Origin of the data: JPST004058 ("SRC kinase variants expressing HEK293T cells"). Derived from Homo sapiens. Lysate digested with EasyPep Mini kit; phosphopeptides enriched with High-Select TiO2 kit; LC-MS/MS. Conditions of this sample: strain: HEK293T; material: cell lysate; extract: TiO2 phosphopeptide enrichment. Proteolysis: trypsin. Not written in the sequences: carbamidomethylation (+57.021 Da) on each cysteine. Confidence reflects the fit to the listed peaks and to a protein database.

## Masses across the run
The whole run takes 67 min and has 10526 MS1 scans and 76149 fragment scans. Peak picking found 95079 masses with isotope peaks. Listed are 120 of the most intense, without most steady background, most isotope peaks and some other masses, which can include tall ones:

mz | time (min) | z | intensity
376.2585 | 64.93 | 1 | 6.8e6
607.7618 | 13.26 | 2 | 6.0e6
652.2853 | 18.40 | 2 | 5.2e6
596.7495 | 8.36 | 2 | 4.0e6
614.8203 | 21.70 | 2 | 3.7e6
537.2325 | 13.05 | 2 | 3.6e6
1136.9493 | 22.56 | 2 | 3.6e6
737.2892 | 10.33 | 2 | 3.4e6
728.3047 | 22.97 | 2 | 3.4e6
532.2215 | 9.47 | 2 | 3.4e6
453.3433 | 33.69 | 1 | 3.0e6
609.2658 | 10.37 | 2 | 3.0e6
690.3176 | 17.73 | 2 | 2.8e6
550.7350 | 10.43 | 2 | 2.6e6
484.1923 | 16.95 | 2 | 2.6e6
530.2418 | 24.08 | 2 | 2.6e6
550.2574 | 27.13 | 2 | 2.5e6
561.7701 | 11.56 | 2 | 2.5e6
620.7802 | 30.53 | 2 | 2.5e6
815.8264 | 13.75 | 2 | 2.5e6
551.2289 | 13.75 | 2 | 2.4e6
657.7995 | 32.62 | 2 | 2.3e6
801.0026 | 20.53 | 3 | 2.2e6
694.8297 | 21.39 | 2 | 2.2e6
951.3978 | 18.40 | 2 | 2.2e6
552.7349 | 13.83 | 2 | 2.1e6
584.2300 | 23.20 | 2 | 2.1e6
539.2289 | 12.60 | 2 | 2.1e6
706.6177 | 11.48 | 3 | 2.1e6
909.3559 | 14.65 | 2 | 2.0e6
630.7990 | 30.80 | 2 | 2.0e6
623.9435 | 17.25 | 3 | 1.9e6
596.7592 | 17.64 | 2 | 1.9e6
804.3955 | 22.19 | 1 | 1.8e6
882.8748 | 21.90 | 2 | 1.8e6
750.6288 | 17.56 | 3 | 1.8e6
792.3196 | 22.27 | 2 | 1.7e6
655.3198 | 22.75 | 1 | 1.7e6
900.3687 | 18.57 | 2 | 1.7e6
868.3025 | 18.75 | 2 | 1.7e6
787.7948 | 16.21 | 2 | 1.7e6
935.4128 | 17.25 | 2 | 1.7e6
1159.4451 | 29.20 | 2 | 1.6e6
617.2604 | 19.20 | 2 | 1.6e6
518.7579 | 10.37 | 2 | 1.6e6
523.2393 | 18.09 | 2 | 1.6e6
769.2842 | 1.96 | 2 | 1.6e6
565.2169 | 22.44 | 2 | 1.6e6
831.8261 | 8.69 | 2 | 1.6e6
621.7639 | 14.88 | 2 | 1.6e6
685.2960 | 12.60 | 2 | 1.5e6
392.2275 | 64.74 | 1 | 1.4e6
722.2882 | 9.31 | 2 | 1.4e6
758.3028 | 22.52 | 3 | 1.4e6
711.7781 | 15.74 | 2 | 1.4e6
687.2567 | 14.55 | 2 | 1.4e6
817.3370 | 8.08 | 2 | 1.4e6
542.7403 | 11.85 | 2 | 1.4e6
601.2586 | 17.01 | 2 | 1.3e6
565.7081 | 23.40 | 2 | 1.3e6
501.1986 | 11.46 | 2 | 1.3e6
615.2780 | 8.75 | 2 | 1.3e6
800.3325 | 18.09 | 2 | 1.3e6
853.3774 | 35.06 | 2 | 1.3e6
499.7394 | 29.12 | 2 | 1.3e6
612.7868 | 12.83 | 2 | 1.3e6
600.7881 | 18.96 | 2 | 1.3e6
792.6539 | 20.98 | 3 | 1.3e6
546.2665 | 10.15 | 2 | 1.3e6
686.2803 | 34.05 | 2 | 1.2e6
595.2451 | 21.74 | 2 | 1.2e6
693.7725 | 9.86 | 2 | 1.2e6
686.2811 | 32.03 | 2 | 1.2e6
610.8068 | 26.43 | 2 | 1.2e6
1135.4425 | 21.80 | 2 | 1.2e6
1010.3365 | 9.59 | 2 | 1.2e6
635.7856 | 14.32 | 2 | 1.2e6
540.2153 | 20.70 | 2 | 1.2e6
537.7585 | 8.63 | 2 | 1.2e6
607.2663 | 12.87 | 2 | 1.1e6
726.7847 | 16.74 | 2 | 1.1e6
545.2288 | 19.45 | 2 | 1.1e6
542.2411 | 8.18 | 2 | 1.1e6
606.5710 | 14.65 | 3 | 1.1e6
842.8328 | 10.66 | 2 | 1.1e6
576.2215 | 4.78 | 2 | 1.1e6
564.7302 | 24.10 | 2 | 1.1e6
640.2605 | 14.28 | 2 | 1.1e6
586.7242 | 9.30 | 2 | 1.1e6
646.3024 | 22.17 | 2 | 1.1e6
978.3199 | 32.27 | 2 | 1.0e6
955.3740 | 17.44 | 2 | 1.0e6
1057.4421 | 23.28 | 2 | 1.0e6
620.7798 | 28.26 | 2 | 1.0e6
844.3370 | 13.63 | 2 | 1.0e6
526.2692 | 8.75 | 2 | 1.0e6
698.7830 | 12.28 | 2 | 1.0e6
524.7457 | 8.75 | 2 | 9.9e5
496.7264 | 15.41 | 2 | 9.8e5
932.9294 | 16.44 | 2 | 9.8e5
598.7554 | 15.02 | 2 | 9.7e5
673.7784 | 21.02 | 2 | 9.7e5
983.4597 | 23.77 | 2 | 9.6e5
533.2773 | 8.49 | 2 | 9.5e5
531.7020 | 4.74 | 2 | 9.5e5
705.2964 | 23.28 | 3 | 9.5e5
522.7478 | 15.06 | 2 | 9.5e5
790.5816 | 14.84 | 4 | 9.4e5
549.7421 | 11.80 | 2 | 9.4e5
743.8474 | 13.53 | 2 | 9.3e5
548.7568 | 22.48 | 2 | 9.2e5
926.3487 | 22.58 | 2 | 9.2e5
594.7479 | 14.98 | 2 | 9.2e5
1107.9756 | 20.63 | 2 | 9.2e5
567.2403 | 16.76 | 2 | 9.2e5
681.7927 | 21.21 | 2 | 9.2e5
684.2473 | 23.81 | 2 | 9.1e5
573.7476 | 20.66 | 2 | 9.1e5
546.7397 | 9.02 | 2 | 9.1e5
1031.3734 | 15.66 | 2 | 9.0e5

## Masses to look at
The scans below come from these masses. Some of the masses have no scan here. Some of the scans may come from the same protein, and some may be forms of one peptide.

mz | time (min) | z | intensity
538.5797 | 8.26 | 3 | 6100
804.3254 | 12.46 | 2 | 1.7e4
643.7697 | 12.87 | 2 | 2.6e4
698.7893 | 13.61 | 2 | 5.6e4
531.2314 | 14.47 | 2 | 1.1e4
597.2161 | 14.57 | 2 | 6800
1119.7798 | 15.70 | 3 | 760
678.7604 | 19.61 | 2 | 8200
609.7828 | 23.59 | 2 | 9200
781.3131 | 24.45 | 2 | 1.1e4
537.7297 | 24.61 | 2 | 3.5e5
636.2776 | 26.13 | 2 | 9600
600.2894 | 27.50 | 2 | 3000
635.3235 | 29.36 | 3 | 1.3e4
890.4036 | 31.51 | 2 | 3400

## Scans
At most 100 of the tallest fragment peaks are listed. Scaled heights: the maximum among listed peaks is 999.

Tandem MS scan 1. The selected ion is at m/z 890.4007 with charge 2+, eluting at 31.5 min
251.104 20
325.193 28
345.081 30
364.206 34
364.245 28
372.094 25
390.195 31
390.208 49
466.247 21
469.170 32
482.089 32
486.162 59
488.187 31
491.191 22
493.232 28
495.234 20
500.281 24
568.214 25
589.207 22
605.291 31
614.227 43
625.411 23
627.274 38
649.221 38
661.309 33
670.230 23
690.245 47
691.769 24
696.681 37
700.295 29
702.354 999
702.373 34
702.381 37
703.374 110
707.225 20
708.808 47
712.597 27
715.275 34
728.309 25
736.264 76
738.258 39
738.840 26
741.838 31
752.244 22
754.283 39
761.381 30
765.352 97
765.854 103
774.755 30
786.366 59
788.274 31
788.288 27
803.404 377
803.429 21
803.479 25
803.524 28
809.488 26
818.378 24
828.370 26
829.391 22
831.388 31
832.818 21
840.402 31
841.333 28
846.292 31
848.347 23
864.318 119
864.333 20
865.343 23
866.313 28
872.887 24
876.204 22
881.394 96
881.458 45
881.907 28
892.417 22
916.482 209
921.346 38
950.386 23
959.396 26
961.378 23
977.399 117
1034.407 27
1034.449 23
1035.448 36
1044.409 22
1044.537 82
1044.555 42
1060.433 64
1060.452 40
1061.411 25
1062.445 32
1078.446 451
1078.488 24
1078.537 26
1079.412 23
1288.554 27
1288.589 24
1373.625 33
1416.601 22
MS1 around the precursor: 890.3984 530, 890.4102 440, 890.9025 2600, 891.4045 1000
Peak identities:
390.208: y(3)
605.291: y(5)
702.354: y(6)
803.404: y(7)
916.482: y(8)
1044.537: y(9)
1416.601: y(11)
708.808: y(11)^2+
765.352: y(12)^2+
251.104: b(2)
493.232: b(4)
736.264: b(5)
864.318: b(6)
977.399: b(7)
1078.446: b(8)
786.366: y(7)-NH3
700.295: y(11)-NH3^2+
846.292: b(6)-H2O
959.396: b(7)-H2O
1060.433: b(8)-H2O
1061.411: b(8)-NH3
881.394: p-H2O^2+
372.094: internal Y[Phospho]Q
486.162: internal IEY[Phospho]
649.221: internal YIEY[Phospho]
765.854: y(12)^2+ 13C
Best match: SYIEY[Phospho]QLTPTNTNR, almost certain
Protein: Sorting nexin-9 (SNX9, Q9Y5X1)

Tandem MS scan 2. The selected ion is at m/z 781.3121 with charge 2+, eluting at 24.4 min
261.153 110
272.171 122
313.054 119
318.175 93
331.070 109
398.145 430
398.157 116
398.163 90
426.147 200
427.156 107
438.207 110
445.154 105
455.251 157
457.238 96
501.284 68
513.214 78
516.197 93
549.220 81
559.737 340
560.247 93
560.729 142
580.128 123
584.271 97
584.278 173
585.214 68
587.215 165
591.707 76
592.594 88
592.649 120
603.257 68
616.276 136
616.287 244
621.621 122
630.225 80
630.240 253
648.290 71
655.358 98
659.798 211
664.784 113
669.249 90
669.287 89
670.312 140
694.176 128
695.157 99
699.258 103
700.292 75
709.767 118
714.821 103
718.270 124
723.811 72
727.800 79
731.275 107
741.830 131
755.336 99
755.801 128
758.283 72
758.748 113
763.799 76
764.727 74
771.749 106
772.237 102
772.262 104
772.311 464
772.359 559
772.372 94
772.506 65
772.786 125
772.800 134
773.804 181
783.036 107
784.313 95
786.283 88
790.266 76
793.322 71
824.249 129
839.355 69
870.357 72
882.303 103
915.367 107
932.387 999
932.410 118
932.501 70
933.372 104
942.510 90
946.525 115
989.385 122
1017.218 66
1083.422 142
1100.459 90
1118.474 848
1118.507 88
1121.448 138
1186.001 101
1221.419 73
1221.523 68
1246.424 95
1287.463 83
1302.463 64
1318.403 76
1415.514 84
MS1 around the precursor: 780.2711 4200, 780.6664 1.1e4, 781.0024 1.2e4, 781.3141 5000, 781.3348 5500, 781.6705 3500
Peak identities:
261.153: y(2)
318.175: y(3)
584.278: y(5)
772.359: y(7)
932.387: y(8)
1118.474: y(9)
559.737: y(9)^2+
616.276: y(10)^2+
659.798: y(11)^2+
331.070: b(2)
630.225: b(4)
790.266: b(5)
1415.514: b(11)
438.207: y(4)-NH3
755.336: y(7)-NH3
915.367: y(8)-NH3
1100.459: y(9)-H2O
313.054: b(2)-H2O
426.147: b(3)-H2O
772.262: b(5)-H2O
699.258: b(11)-H2O^2+
772.311: p-H2O^2+
772.800: p-NH3^2+
Best match: Y[Phospho]SIWCSTEHGNK, almost certain
Protein: YTH domain-containing family protein 3 (YTHDF3, Q7Z739) (or a close relative)

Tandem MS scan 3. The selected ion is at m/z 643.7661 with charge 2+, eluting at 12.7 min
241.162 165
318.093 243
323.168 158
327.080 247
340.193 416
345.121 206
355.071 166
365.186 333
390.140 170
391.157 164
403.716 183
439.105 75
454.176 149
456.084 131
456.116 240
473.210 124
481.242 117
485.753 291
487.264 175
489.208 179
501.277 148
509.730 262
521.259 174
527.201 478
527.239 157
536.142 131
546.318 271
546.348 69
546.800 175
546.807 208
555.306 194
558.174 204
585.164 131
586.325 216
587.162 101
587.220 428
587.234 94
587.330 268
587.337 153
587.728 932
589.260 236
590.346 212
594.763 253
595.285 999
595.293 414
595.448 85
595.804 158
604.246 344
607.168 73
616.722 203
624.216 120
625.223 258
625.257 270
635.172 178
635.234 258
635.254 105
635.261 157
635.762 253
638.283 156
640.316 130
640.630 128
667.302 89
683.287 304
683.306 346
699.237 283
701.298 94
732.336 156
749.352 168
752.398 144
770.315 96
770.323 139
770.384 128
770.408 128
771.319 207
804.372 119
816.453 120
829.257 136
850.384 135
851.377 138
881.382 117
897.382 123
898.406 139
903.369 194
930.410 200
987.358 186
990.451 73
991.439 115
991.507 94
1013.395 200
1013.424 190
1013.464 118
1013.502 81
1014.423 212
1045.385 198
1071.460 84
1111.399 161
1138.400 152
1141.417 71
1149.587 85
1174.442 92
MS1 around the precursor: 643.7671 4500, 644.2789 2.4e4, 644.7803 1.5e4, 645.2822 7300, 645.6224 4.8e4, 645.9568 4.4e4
Peak identities:
390.140: y(2)
527.201: y(3)
683.287: y(5)
770.323: y(6)
1013.395: y(8)
587.220: y(9)^2+
604.246: b(5)
897.382: b(8)
594.763: p-H3PO4^2+
635.254: p-NH3^2+
Best match: ICDQSGVHY[Phospho]K, highly likely
Protein: 5-taurinomethyluridine-[tRNA] synthase subunit MTO1, mitochondrial (MTO1, Q9Y2Z2)

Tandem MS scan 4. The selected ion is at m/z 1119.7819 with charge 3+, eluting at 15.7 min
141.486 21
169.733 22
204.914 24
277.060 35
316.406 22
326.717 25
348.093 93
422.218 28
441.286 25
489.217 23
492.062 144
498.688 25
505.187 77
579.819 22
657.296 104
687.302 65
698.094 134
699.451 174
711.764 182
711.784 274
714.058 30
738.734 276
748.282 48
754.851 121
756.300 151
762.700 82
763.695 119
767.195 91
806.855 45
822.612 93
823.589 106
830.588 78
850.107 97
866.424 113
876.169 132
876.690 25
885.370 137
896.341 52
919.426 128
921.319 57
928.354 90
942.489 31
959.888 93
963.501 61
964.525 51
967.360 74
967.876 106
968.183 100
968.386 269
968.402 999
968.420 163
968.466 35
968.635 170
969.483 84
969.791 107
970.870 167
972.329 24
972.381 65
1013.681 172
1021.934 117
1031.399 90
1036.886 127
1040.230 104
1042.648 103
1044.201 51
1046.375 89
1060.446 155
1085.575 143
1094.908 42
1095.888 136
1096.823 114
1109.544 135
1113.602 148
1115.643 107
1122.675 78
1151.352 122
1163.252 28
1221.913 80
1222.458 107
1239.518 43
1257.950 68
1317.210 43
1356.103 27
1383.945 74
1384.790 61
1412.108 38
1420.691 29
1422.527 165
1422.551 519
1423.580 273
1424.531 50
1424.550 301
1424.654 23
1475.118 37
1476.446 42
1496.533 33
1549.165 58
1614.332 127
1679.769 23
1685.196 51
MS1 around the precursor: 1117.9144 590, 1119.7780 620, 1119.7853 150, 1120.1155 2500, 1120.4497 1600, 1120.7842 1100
Peak identities: none made
Best match: unknown

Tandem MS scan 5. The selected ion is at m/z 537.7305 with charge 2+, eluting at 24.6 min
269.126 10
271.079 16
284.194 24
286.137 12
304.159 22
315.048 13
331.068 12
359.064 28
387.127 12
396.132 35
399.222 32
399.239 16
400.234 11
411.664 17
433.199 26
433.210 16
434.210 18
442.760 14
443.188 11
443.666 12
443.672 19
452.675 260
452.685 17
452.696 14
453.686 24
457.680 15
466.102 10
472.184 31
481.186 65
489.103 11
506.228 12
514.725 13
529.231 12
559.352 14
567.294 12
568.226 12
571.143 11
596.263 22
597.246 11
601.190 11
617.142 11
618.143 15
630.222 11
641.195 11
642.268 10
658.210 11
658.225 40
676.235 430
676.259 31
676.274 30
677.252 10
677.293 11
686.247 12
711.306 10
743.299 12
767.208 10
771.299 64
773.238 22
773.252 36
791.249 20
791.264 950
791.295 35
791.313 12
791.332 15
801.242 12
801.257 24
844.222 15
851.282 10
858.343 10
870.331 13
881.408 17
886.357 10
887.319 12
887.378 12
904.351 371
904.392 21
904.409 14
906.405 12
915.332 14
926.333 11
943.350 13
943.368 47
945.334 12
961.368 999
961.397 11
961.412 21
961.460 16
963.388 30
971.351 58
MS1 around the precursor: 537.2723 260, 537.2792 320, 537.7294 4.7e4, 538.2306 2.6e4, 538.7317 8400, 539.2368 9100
Peak identities:
304.159: y(2)
433.199: y(3)
676.235: y(4)
791.264: y(5)
396.132: y(5)^2+
904.351: y(6)
452.675: y(6)^2+
961.368: y(7)
481.186: y(7)^2+
284.194: b(3)
399.222: b(4)
771.299: b(6)
658.225: y(4)-H2O
773.252: y(5)-H2O
387.127: y(5)-H2O^2+
887.319: y(6)-NH3
443.672: y(6)-H2O^2+
943.350: y(7)-H2O
472.184: y(7)-H2O^2+
743.299: a(6)
286.137: internal GLD
331.068: internal DY[Phospho]-CO
359.064: internal DY[Phospho]
601.190: internal LDY[Phospho]E
Best match: LGLDY[Phospho]EER, almost certain
Protein: Prohibitin-2 (PHB2, Q99623)

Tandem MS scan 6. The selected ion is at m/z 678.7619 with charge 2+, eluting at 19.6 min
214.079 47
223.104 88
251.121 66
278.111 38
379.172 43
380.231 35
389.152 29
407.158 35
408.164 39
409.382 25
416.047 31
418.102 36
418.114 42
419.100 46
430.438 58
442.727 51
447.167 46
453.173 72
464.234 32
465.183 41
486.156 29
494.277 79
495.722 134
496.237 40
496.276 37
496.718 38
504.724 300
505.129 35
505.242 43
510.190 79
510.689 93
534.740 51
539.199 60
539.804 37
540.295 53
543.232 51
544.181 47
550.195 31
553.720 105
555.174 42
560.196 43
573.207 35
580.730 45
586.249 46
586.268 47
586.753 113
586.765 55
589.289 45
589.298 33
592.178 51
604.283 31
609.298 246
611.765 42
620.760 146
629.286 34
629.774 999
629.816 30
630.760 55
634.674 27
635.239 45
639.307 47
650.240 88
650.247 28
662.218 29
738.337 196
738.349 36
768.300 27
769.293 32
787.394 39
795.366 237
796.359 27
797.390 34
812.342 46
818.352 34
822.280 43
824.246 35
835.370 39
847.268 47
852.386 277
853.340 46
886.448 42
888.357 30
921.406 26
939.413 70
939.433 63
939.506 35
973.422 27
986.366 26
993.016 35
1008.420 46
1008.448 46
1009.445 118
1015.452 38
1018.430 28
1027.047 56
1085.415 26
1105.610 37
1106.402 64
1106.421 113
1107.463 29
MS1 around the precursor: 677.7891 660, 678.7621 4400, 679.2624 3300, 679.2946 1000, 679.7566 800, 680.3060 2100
Peak identities:
494.277: y(4)
609.298: y(5)
738.337: y(6)
795.366: y(7)
852.386: y(8)
939.413: y(9)
1106.421: y(10)
553.720: y(10)^2+
635.239: y(11)^2+
418.102: b(3)
505.129: b(4)
835.370: y(8)-NH3
921.406: y(9)-H2O
1008.448: y(10)-H3PO4
504.724: y(10)-H3PO4^2+
586.249: y(11)-H3PO4^2+
407.158: b(4)-H3PO4
650.240: b(7)-H3PO4
822.280: b(9)-H3PO4
223.104: a(2)
629.774: p-H3PO4^2+
Best match: SYS[Phospho]SGGEDGYVR, highly likely or SYSS[Phospho]GGEDGYVR, less likely
Protein: Eukaryotic translation initiation factor 3 subunit I (EIF3I, Q13347)

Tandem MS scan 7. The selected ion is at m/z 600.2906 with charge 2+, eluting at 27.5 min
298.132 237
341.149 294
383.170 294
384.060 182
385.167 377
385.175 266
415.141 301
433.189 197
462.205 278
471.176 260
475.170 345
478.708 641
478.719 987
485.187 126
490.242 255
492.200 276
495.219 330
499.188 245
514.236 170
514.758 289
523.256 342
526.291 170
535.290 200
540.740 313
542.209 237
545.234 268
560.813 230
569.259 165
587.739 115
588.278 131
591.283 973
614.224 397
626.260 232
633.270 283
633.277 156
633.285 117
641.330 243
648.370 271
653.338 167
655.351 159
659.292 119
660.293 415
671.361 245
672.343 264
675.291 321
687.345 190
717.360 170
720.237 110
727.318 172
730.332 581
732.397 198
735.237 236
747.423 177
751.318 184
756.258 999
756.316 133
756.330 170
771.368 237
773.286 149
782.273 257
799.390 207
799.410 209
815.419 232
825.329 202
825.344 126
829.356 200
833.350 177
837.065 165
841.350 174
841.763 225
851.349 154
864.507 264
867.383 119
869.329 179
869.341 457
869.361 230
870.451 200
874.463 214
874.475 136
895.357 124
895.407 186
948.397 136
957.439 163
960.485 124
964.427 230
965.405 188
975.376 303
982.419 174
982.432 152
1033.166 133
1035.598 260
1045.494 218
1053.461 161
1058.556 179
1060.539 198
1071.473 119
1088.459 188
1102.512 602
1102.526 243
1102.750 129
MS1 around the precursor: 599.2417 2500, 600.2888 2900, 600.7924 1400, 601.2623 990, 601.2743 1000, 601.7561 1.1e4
Peak identities:
687.345: y(5)
815.419: y(6)
1045.494: y(8)
523.256: y(8)^2+
1102.512: y(9)
385.175: b(4)
756.258: b(6)
869.341: b(7)
982.432: b(8)
1053.461: b(9)
514.236: y(8)-H2O^2+
495.219: b(5)-H2O
964.427: b(8)-H2O
965.405: b(8)-NH3
841.350: a(7)
591.283: p-H2O^2+
614.224: internal EQY[Phospho]L
Best match: PGTEQY[Phospho]LLAK, almost certain
Protein: Sorting nexin-9 (SNX9, Q9Y5X1)

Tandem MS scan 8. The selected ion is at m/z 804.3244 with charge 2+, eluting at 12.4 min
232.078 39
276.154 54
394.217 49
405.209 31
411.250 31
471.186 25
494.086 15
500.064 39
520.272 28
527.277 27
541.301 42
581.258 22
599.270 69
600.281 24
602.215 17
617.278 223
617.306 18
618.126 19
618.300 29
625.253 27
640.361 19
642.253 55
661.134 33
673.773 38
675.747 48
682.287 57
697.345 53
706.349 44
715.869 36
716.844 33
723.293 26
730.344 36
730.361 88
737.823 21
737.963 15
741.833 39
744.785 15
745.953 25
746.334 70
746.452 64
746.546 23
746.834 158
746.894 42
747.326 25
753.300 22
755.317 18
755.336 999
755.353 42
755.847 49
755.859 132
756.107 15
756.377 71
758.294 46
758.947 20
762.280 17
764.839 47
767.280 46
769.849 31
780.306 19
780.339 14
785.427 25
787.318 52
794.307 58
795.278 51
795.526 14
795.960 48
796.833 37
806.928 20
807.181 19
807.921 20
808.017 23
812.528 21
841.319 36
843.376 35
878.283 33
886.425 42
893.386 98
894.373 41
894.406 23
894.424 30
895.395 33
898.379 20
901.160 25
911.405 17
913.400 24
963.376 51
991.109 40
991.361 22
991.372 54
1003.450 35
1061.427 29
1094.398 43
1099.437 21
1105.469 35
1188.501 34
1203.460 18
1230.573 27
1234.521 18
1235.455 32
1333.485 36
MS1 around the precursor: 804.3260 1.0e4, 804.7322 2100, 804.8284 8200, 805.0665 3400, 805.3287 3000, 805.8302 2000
Peak identities:
276.154: y(2)
617.278: y(5)
730.361: y(6)
1099.437: y(9)
878.283: b(7)
991.361: b(8)
1203.460: b(10)
602.215: b(10)^2+
599.270: y(5)-H2O
886.425: y(8)-H3PO4
411.250: b(4)-H3PO4
780.306: b(7)-H3PO4
893.386: b(8)-H3PO4
1105.469: b(10)-H3PO4
1234.521: b(11)-H3PO4
682.287: b(12)-H3PO4^2+
755.336: p-H3PO4^2+
Best match: RKGS[Phospho]DSS[Phospho]IPDEEK, about even or RKGS[Phospho]DS[Phospho]SIPDEEK, about even
Protein: Probable JmjC domain-containing histone demethylation protein 2C (JMJD1C, Q15652)

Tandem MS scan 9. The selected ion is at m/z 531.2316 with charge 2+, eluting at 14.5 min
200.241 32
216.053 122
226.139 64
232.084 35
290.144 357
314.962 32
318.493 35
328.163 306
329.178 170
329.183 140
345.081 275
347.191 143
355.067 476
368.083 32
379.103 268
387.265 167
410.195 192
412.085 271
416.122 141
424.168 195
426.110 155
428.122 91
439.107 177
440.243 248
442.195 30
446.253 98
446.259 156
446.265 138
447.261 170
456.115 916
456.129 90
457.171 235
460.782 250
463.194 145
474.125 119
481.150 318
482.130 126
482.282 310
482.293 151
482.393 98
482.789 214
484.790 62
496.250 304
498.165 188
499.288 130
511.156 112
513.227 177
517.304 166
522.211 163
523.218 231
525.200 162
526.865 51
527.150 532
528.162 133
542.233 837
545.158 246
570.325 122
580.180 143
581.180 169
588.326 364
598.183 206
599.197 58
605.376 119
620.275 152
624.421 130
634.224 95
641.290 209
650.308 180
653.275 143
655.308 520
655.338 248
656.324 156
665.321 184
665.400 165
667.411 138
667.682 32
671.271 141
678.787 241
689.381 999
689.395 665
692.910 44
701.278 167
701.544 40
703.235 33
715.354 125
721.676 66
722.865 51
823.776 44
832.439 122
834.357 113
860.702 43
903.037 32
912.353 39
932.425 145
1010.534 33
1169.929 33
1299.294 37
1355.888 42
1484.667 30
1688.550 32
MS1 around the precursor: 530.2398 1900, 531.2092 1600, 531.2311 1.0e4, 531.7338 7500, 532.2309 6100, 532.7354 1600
Peak identities:
347.191: y(3)
446.259: y(4)
517.304: y(5)
588.326: y(6)
689.381: y(7)
932.425: y(8)
474.125: b(3)
545.158: b(4)
329.183: y(3)-H2O
499.288: y(5)-H2O
570.325: y(6)-H2O
355.067: b(2)-H2O
456.115: b(3)-H2O
527.150: b(4)-H2O
598.183: b(5)-H2O
345.081: a(2)
416.122: internal Y[Phospho]TA
Best match: EY[Phospho]TAAVEAK, almost certain
Protein: Prohibitin-2 (PHB2, Q99623)

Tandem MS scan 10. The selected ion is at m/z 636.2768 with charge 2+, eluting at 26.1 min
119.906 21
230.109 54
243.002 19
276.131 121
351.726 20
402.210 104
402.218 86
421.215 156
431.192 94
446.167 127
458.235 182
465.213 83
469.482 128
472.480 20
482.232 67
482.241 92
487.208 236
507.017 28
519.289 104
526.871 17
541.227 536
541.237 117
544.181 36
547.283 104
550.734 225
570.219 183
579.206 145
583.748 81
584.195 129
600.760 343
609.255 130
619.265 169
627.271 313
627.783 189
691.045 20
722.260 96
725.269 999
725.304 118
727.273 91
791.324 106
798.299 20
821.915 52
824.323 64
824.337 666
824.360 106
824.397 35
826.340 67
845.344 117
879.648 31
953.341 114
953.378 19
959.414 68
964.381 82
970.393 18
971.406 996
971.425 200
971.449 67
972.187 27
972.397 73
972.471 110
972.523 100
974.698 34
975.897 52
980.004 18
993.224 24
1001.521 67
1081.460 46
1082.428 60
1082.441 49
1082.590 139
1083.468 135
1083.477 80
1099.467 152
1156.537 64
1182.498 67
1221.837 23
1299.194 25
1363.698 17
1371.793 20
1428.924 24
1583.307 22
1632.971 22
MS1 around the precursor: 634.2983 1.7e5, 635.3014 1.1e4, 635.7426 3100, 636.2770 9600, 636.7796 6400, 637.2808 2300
Peak identities:
482.232: y(4)
725.269: y(5)
824.337: y(6)
971.406: y(7)
1099.467: y(8)
600.760: y(9)^2+
547.283: b(5)
465.213: y(4)-NH3
1081.460: y(8)-H2O
1082.428: y(8)-NH3
541.227: y(8)-H2O^2+
1182.498: y(9)-H2O
431.192: b(4)-NH3
627.271: p-H2O^2+
Best match: ATQFVY[Phospho]SYGR, highly likely
Protein: Transcriptional repressor NF-X1 (NFX1, Q12986)

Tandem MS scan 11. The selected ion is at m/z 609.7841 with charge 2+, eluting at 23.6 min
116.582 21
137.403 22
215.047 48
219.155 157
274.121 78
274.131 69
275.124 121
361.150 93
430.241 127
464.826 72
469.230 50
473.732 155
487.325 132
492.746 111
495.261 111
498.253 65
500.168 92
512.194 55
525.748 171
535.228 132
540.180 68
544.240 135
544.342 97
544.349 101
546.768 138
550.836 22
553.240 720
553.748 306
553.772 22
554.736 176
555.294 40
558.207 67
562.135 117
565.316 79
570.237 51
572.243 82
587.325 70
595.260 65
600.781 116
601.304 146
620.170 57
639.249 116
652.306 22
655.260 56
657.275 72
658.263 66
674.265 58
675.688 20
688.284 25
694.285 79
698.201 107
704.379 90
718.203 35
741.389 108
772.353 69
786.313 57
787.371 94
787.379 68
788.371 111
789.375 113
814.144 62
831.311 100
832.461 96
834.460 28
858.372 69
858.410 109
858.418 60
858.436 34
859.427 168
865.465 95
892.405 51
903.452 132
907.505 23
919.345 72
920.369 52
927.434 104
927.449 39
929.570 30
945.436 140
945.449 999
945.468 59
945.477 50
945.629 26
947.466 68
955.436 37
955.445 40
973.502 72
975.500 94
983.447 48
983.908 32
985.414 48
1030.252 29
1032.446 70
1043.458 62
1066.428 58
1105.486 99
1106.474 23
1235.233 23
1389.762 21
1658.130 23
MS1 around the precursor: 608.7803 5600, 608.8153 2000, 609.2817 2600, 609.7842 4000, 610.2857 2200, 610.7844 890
Peak identities:
487.325: y(5)
544.349: y(6)
787.371: y(7)
858.410: y(8)
945.449: y(9)
1105.486: y(10)
553.240: y(10)^2+
274.121: b(2)
361.150: b(3)
831.311: b(7)
927.434: y(9)-H2O
544.240: y(10)-H2O^2+
600.781: p-H2O^2+
562.135: internal CSAY[Phospho]
Best match: LCSAY[Phospho]GVVAAK, almost certain
Protein: Probable JmjC domain-containing histone demethylation protein 2C (JMJD1C, Q15652)

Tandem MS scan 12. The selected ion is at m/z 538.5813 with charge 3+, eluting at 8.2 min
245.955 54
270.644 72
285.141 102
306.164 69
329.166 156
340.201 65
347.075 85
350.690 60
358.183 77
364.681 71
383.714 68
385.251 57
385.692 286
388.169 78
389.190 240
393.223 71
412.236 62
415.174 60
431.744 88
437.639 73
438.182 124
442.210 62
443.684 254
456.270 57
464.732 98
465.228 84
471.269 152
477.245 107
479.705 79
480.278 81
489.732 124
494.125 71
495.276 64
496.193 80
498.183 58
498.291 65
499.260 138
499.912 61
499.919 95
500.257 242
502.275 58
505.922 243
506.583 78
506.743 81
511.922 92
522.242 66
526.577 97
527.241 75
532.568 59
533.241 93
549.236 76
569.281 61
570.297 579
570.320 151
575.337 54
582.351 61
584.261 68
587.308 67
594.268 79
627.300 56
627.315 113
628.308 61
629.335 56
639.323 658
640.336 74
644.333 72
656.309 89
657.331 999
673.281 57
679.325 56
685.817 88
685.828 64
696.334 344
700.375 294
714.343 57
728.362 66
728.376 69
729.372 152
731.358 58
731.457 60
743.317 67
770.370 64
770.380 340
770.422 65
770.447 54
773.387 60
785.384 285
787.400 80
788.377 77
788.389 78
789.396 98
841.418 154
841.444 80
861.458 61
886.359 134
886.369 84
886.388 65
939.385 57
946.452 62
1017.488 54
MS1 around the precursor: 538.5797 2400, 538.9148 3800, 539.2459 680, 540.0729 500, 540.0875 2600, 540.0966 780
Peak identities:
415.174: y(7)^2+
886.369: y(8)
443.684: y(8)^2+
499.260: b(5)
570.297: b(6)
657.331: b(7)
329.166: b(7)^2+
728.362: b(8)
364.681: b(8)^2+
785.384: b(9)
644.333: y(6)-H3PO4
731.358: y(7)-H3PO4
788.389: y(8)-H3PO4
939.385: y(9)-H2O
946.452: y(10)-H3PO4
1017.488: y(11)-H3PO4
549.236: y(11)-H2O^2+
639.323: b(7)-H2O
629.335: a(7)
505.922: p-H3PO4^3+
532.568: p-H2O^3+
Best match: DRGVAASAGSS[Phospho]GENKK, more likely than not or DRGVAASAGS[Phospho]SGENKK, less likely
Protein: Replication factor C subunit 4 (RFC4, P35249)

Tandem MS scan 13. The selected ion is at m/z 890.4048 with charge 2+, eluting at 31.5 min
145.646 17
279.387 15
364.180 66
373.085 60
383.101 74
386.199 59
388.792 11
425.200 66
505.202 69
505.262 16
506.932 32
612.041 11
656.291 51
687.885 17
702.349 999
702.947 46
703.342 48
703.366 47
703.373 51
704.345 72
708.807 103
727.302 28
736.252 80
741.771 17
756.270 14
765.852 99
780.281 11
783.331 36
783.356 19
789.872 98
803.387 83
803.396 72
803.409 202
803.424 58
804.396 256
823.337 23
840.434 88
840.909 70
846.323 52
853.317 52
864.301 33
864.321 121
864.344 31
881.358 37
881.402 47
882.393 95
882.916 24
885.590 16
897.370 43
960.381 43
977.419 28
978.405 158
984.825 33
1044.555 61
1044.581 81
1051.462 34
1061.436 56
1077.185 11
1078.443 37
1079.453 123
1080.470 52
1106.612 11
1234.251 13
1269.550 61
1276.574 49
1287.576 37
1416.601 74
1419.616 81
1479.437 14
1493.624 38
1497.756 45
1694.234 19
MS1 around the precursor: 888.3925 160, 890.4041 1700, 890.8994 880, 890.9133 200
Same precursor as scan 1 and at about the same time. Recurring here: scan 1's b(6), b(7), b(8), y(6), y(7), y(9), y(11) and y(11)^2+.
Peak identities:
702.349: y(6)
803.396: y(7)
1044.555: y(9)
1287.576: y(10)
1416.601: y(11)
708.807: y(11)^2+
364.180: b(3)
736.252: b(5)
864.321: b(6)
977.419: b(7)
1078.443: b(8)
1276.574: b(10)
1269.550: y(10)-H2O
846.323: b(6)-H2O
960.381: b(7)-NH3
1061.436: b(8)-NH3
881.402: p-H2O^2+
Best match: SYIEY[Phospho]QLTPTNTNR, almost certain
Protein: Sorting nexin-9 (SNX9, Q9Y5X1)

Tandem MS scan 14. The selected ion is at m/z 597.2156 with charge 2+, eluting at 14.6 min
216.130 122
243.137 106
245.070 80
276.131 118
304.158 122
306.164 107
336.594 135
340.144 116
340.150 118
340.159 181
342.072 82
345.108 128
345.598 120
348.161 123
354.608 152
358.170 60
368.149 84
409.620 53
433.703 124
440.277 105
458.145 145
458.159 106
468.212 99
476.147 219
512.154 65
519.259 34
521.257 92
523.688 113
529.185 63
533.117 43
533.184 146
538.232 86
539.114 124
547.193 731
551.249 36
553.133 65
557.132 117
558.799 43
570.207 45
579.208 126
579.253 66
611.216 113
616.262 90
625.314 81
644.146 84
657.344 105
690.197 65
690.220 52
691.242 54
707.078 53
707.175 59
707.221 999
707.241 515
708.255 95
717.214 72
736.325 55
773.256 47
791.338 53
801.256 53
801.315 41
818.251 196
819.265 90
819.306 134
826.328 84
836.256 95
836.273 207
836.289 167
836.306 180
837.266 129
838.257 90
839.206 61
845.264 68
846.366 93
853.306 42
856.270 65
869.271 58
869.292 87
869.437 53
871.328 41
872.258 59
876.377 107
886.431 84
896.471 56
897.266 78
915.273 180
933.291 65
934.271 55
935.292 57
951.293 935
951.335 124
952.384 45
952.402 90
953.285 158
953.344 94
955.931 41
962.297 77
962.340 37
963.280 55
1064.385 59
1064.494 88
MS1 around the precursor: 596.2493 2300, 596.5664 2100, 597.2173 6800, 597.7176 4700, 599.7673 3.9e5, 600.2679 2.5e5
Peak identities:
304.158: y(2)
547.193: y(3)
707.221: y(4)
836.256: y(5)
951.293: y(6)
476.147: y(6)^2+
1064.385: y(7)
243.137: b(2)
529.185: y(3)-H2O
690.197: y(4)-NH3
345.108: y(4)-H2O^2+
345.598: y(4)-NH3^2+
818.251: y(5)-H2O
933.291: y(6)-H2O
934.271: y(6)-NH3
523.688: y(7)-H2O^2+
340.150: b(3)-H2O
872.258: b(6)-H2O
Best match: ELDECY[Phospho]ER, almost certain
Protein: Inhibitor of growth protein 1 (ING1, Q9UK53)

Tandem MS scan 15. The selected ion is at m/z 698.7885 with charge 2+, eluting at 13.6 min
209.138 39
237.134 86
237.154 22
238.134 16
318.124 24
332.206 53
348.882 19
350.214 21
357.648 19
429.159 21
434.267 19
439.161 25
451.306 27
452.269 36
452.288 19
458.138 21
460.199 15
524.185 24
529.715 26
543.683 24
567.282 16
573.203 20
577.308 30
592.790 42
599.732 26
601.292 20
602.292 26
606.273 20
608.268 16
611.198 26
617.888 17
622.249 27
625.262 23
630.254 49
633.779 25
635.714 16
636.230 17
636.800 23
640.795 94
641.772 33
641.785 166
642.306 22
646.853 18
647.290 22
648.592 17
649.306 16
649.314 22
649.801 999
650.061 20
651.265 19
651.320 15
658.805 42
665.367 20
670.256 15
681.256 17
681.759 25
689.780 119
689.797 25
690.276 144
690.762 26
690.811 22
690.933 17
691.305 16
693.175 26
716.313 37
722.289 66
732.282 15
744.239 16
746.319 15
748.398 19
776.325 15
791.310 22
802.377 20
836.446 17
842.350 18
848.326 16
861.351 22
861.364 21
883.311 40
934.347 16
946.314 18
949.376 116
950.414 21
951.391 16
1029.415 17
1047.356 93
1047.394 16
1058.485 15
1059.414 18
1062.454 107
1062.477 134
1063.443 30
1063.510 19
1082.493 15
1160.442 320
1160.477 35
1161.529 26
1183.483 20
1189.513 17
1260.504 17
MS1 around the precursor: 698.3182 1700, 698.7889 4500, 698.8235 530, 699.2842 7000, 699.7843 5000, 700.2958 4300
Peak identities:
722.289: y(6)
946.314: y(8)
1047.356: y(9)
524.185: y(9)^2+
1160.442: y(10)
630.254: y(11)^2+
237.134: b(2)
350.214: b(3)
746.319: b(7)
861.351: b(8)
318.124: y(2)-NH3
791.310: y(7)-H3PO4
848.326: y(8)-H3PO4
949.376: y(9)-H3PO4
1062.454: y(10)-H3PO4
1161.529: y(11)-H3PO4
332.206: b(3)-H2O
577.308: b(6)-H3PO4
209.138: a(2)
649.801: p-H3PO4^2+
689.780: p-H2O^2+
690.276: p-NH3^2+
439.161: internal LTGS[Phospho]
Best match: HVLTGS[Phospho]ADNSCR, almost certain
Protein: Eukaryotic translation initiation factor 3 subunit I (EIF3I, Q13347)

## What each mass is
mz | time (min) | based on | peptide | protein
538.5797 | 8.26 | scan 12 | DRGVAASAGSS[Phospho]GENKK (site uncertain) | RFC4
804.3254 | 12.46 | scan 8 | RKGS[Phospho]DSS[Phospho]IPDEEK (site uncertain) | JMJD1C
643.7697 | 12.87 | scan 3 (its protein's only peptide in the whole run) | ICDQSGVHY[Phospho]K | MTO1 (rests on one peptide)
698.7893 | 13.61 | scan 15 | HVLTGS[Phospho]ADNSCR | EIF3I
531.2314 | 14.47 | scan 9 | EY[Phospho]TAAVEAK | PHB2
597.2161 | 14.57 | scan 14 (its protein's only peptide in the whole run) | ELDECY[Phospho]ER | ING1 (rests on one peptide)
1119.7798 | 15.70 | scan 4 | unknown | -
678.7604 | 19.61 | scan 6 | SYS[Phospho]SGGEDGYVR (site uncertain) | EIF3I
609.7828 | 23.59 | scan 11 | LCSAY[Phospho]GVVAAK | JMJD1C
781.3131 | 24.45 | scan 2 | Y[Phospho]SIWCSTEHGNK | YTHDF3 (or a close relative)
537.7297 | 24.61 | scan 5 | LGLDY[Phospho]EER | PHB2
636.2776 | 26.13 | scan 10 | ATQFVY[Phospho]SYGR | NFX1
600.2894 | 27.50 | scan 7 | PGTEQY[Phospho]LLAK | SNX9
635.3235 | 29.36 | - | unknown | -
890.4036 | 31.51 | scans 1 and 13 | SYIEY[Phospho]QLTPTNTNR | SNX9

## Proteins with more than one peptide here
- Scans 1, 7 and 13: 2 peptides of Sorting nexin-9 (SNX9, Q9Y5X1). These scans cover residues 214-223 and 268-281 of its 595 residues.
- Scans 5 and 9: 2 peptides of Prohibitin-2 (PHB2, Q99623). These scans cover residues 124-131 and 192-200 of its 299 residues.
- Scans 6 and 15: 2 peptides of Eukaryotic translation initiation factor 3 subunit I (EIF3I, Q13347). These scans cover residues 66-77 and 299-310 of its 325 residues.
- Scans 8 and 11: 2 peptides of Probable JmjC domain-containing histone demethylation protein 2C (JMJD1C, Q15652). These scans cover residues 314-326 and 2316-2326 of its 2540 residues.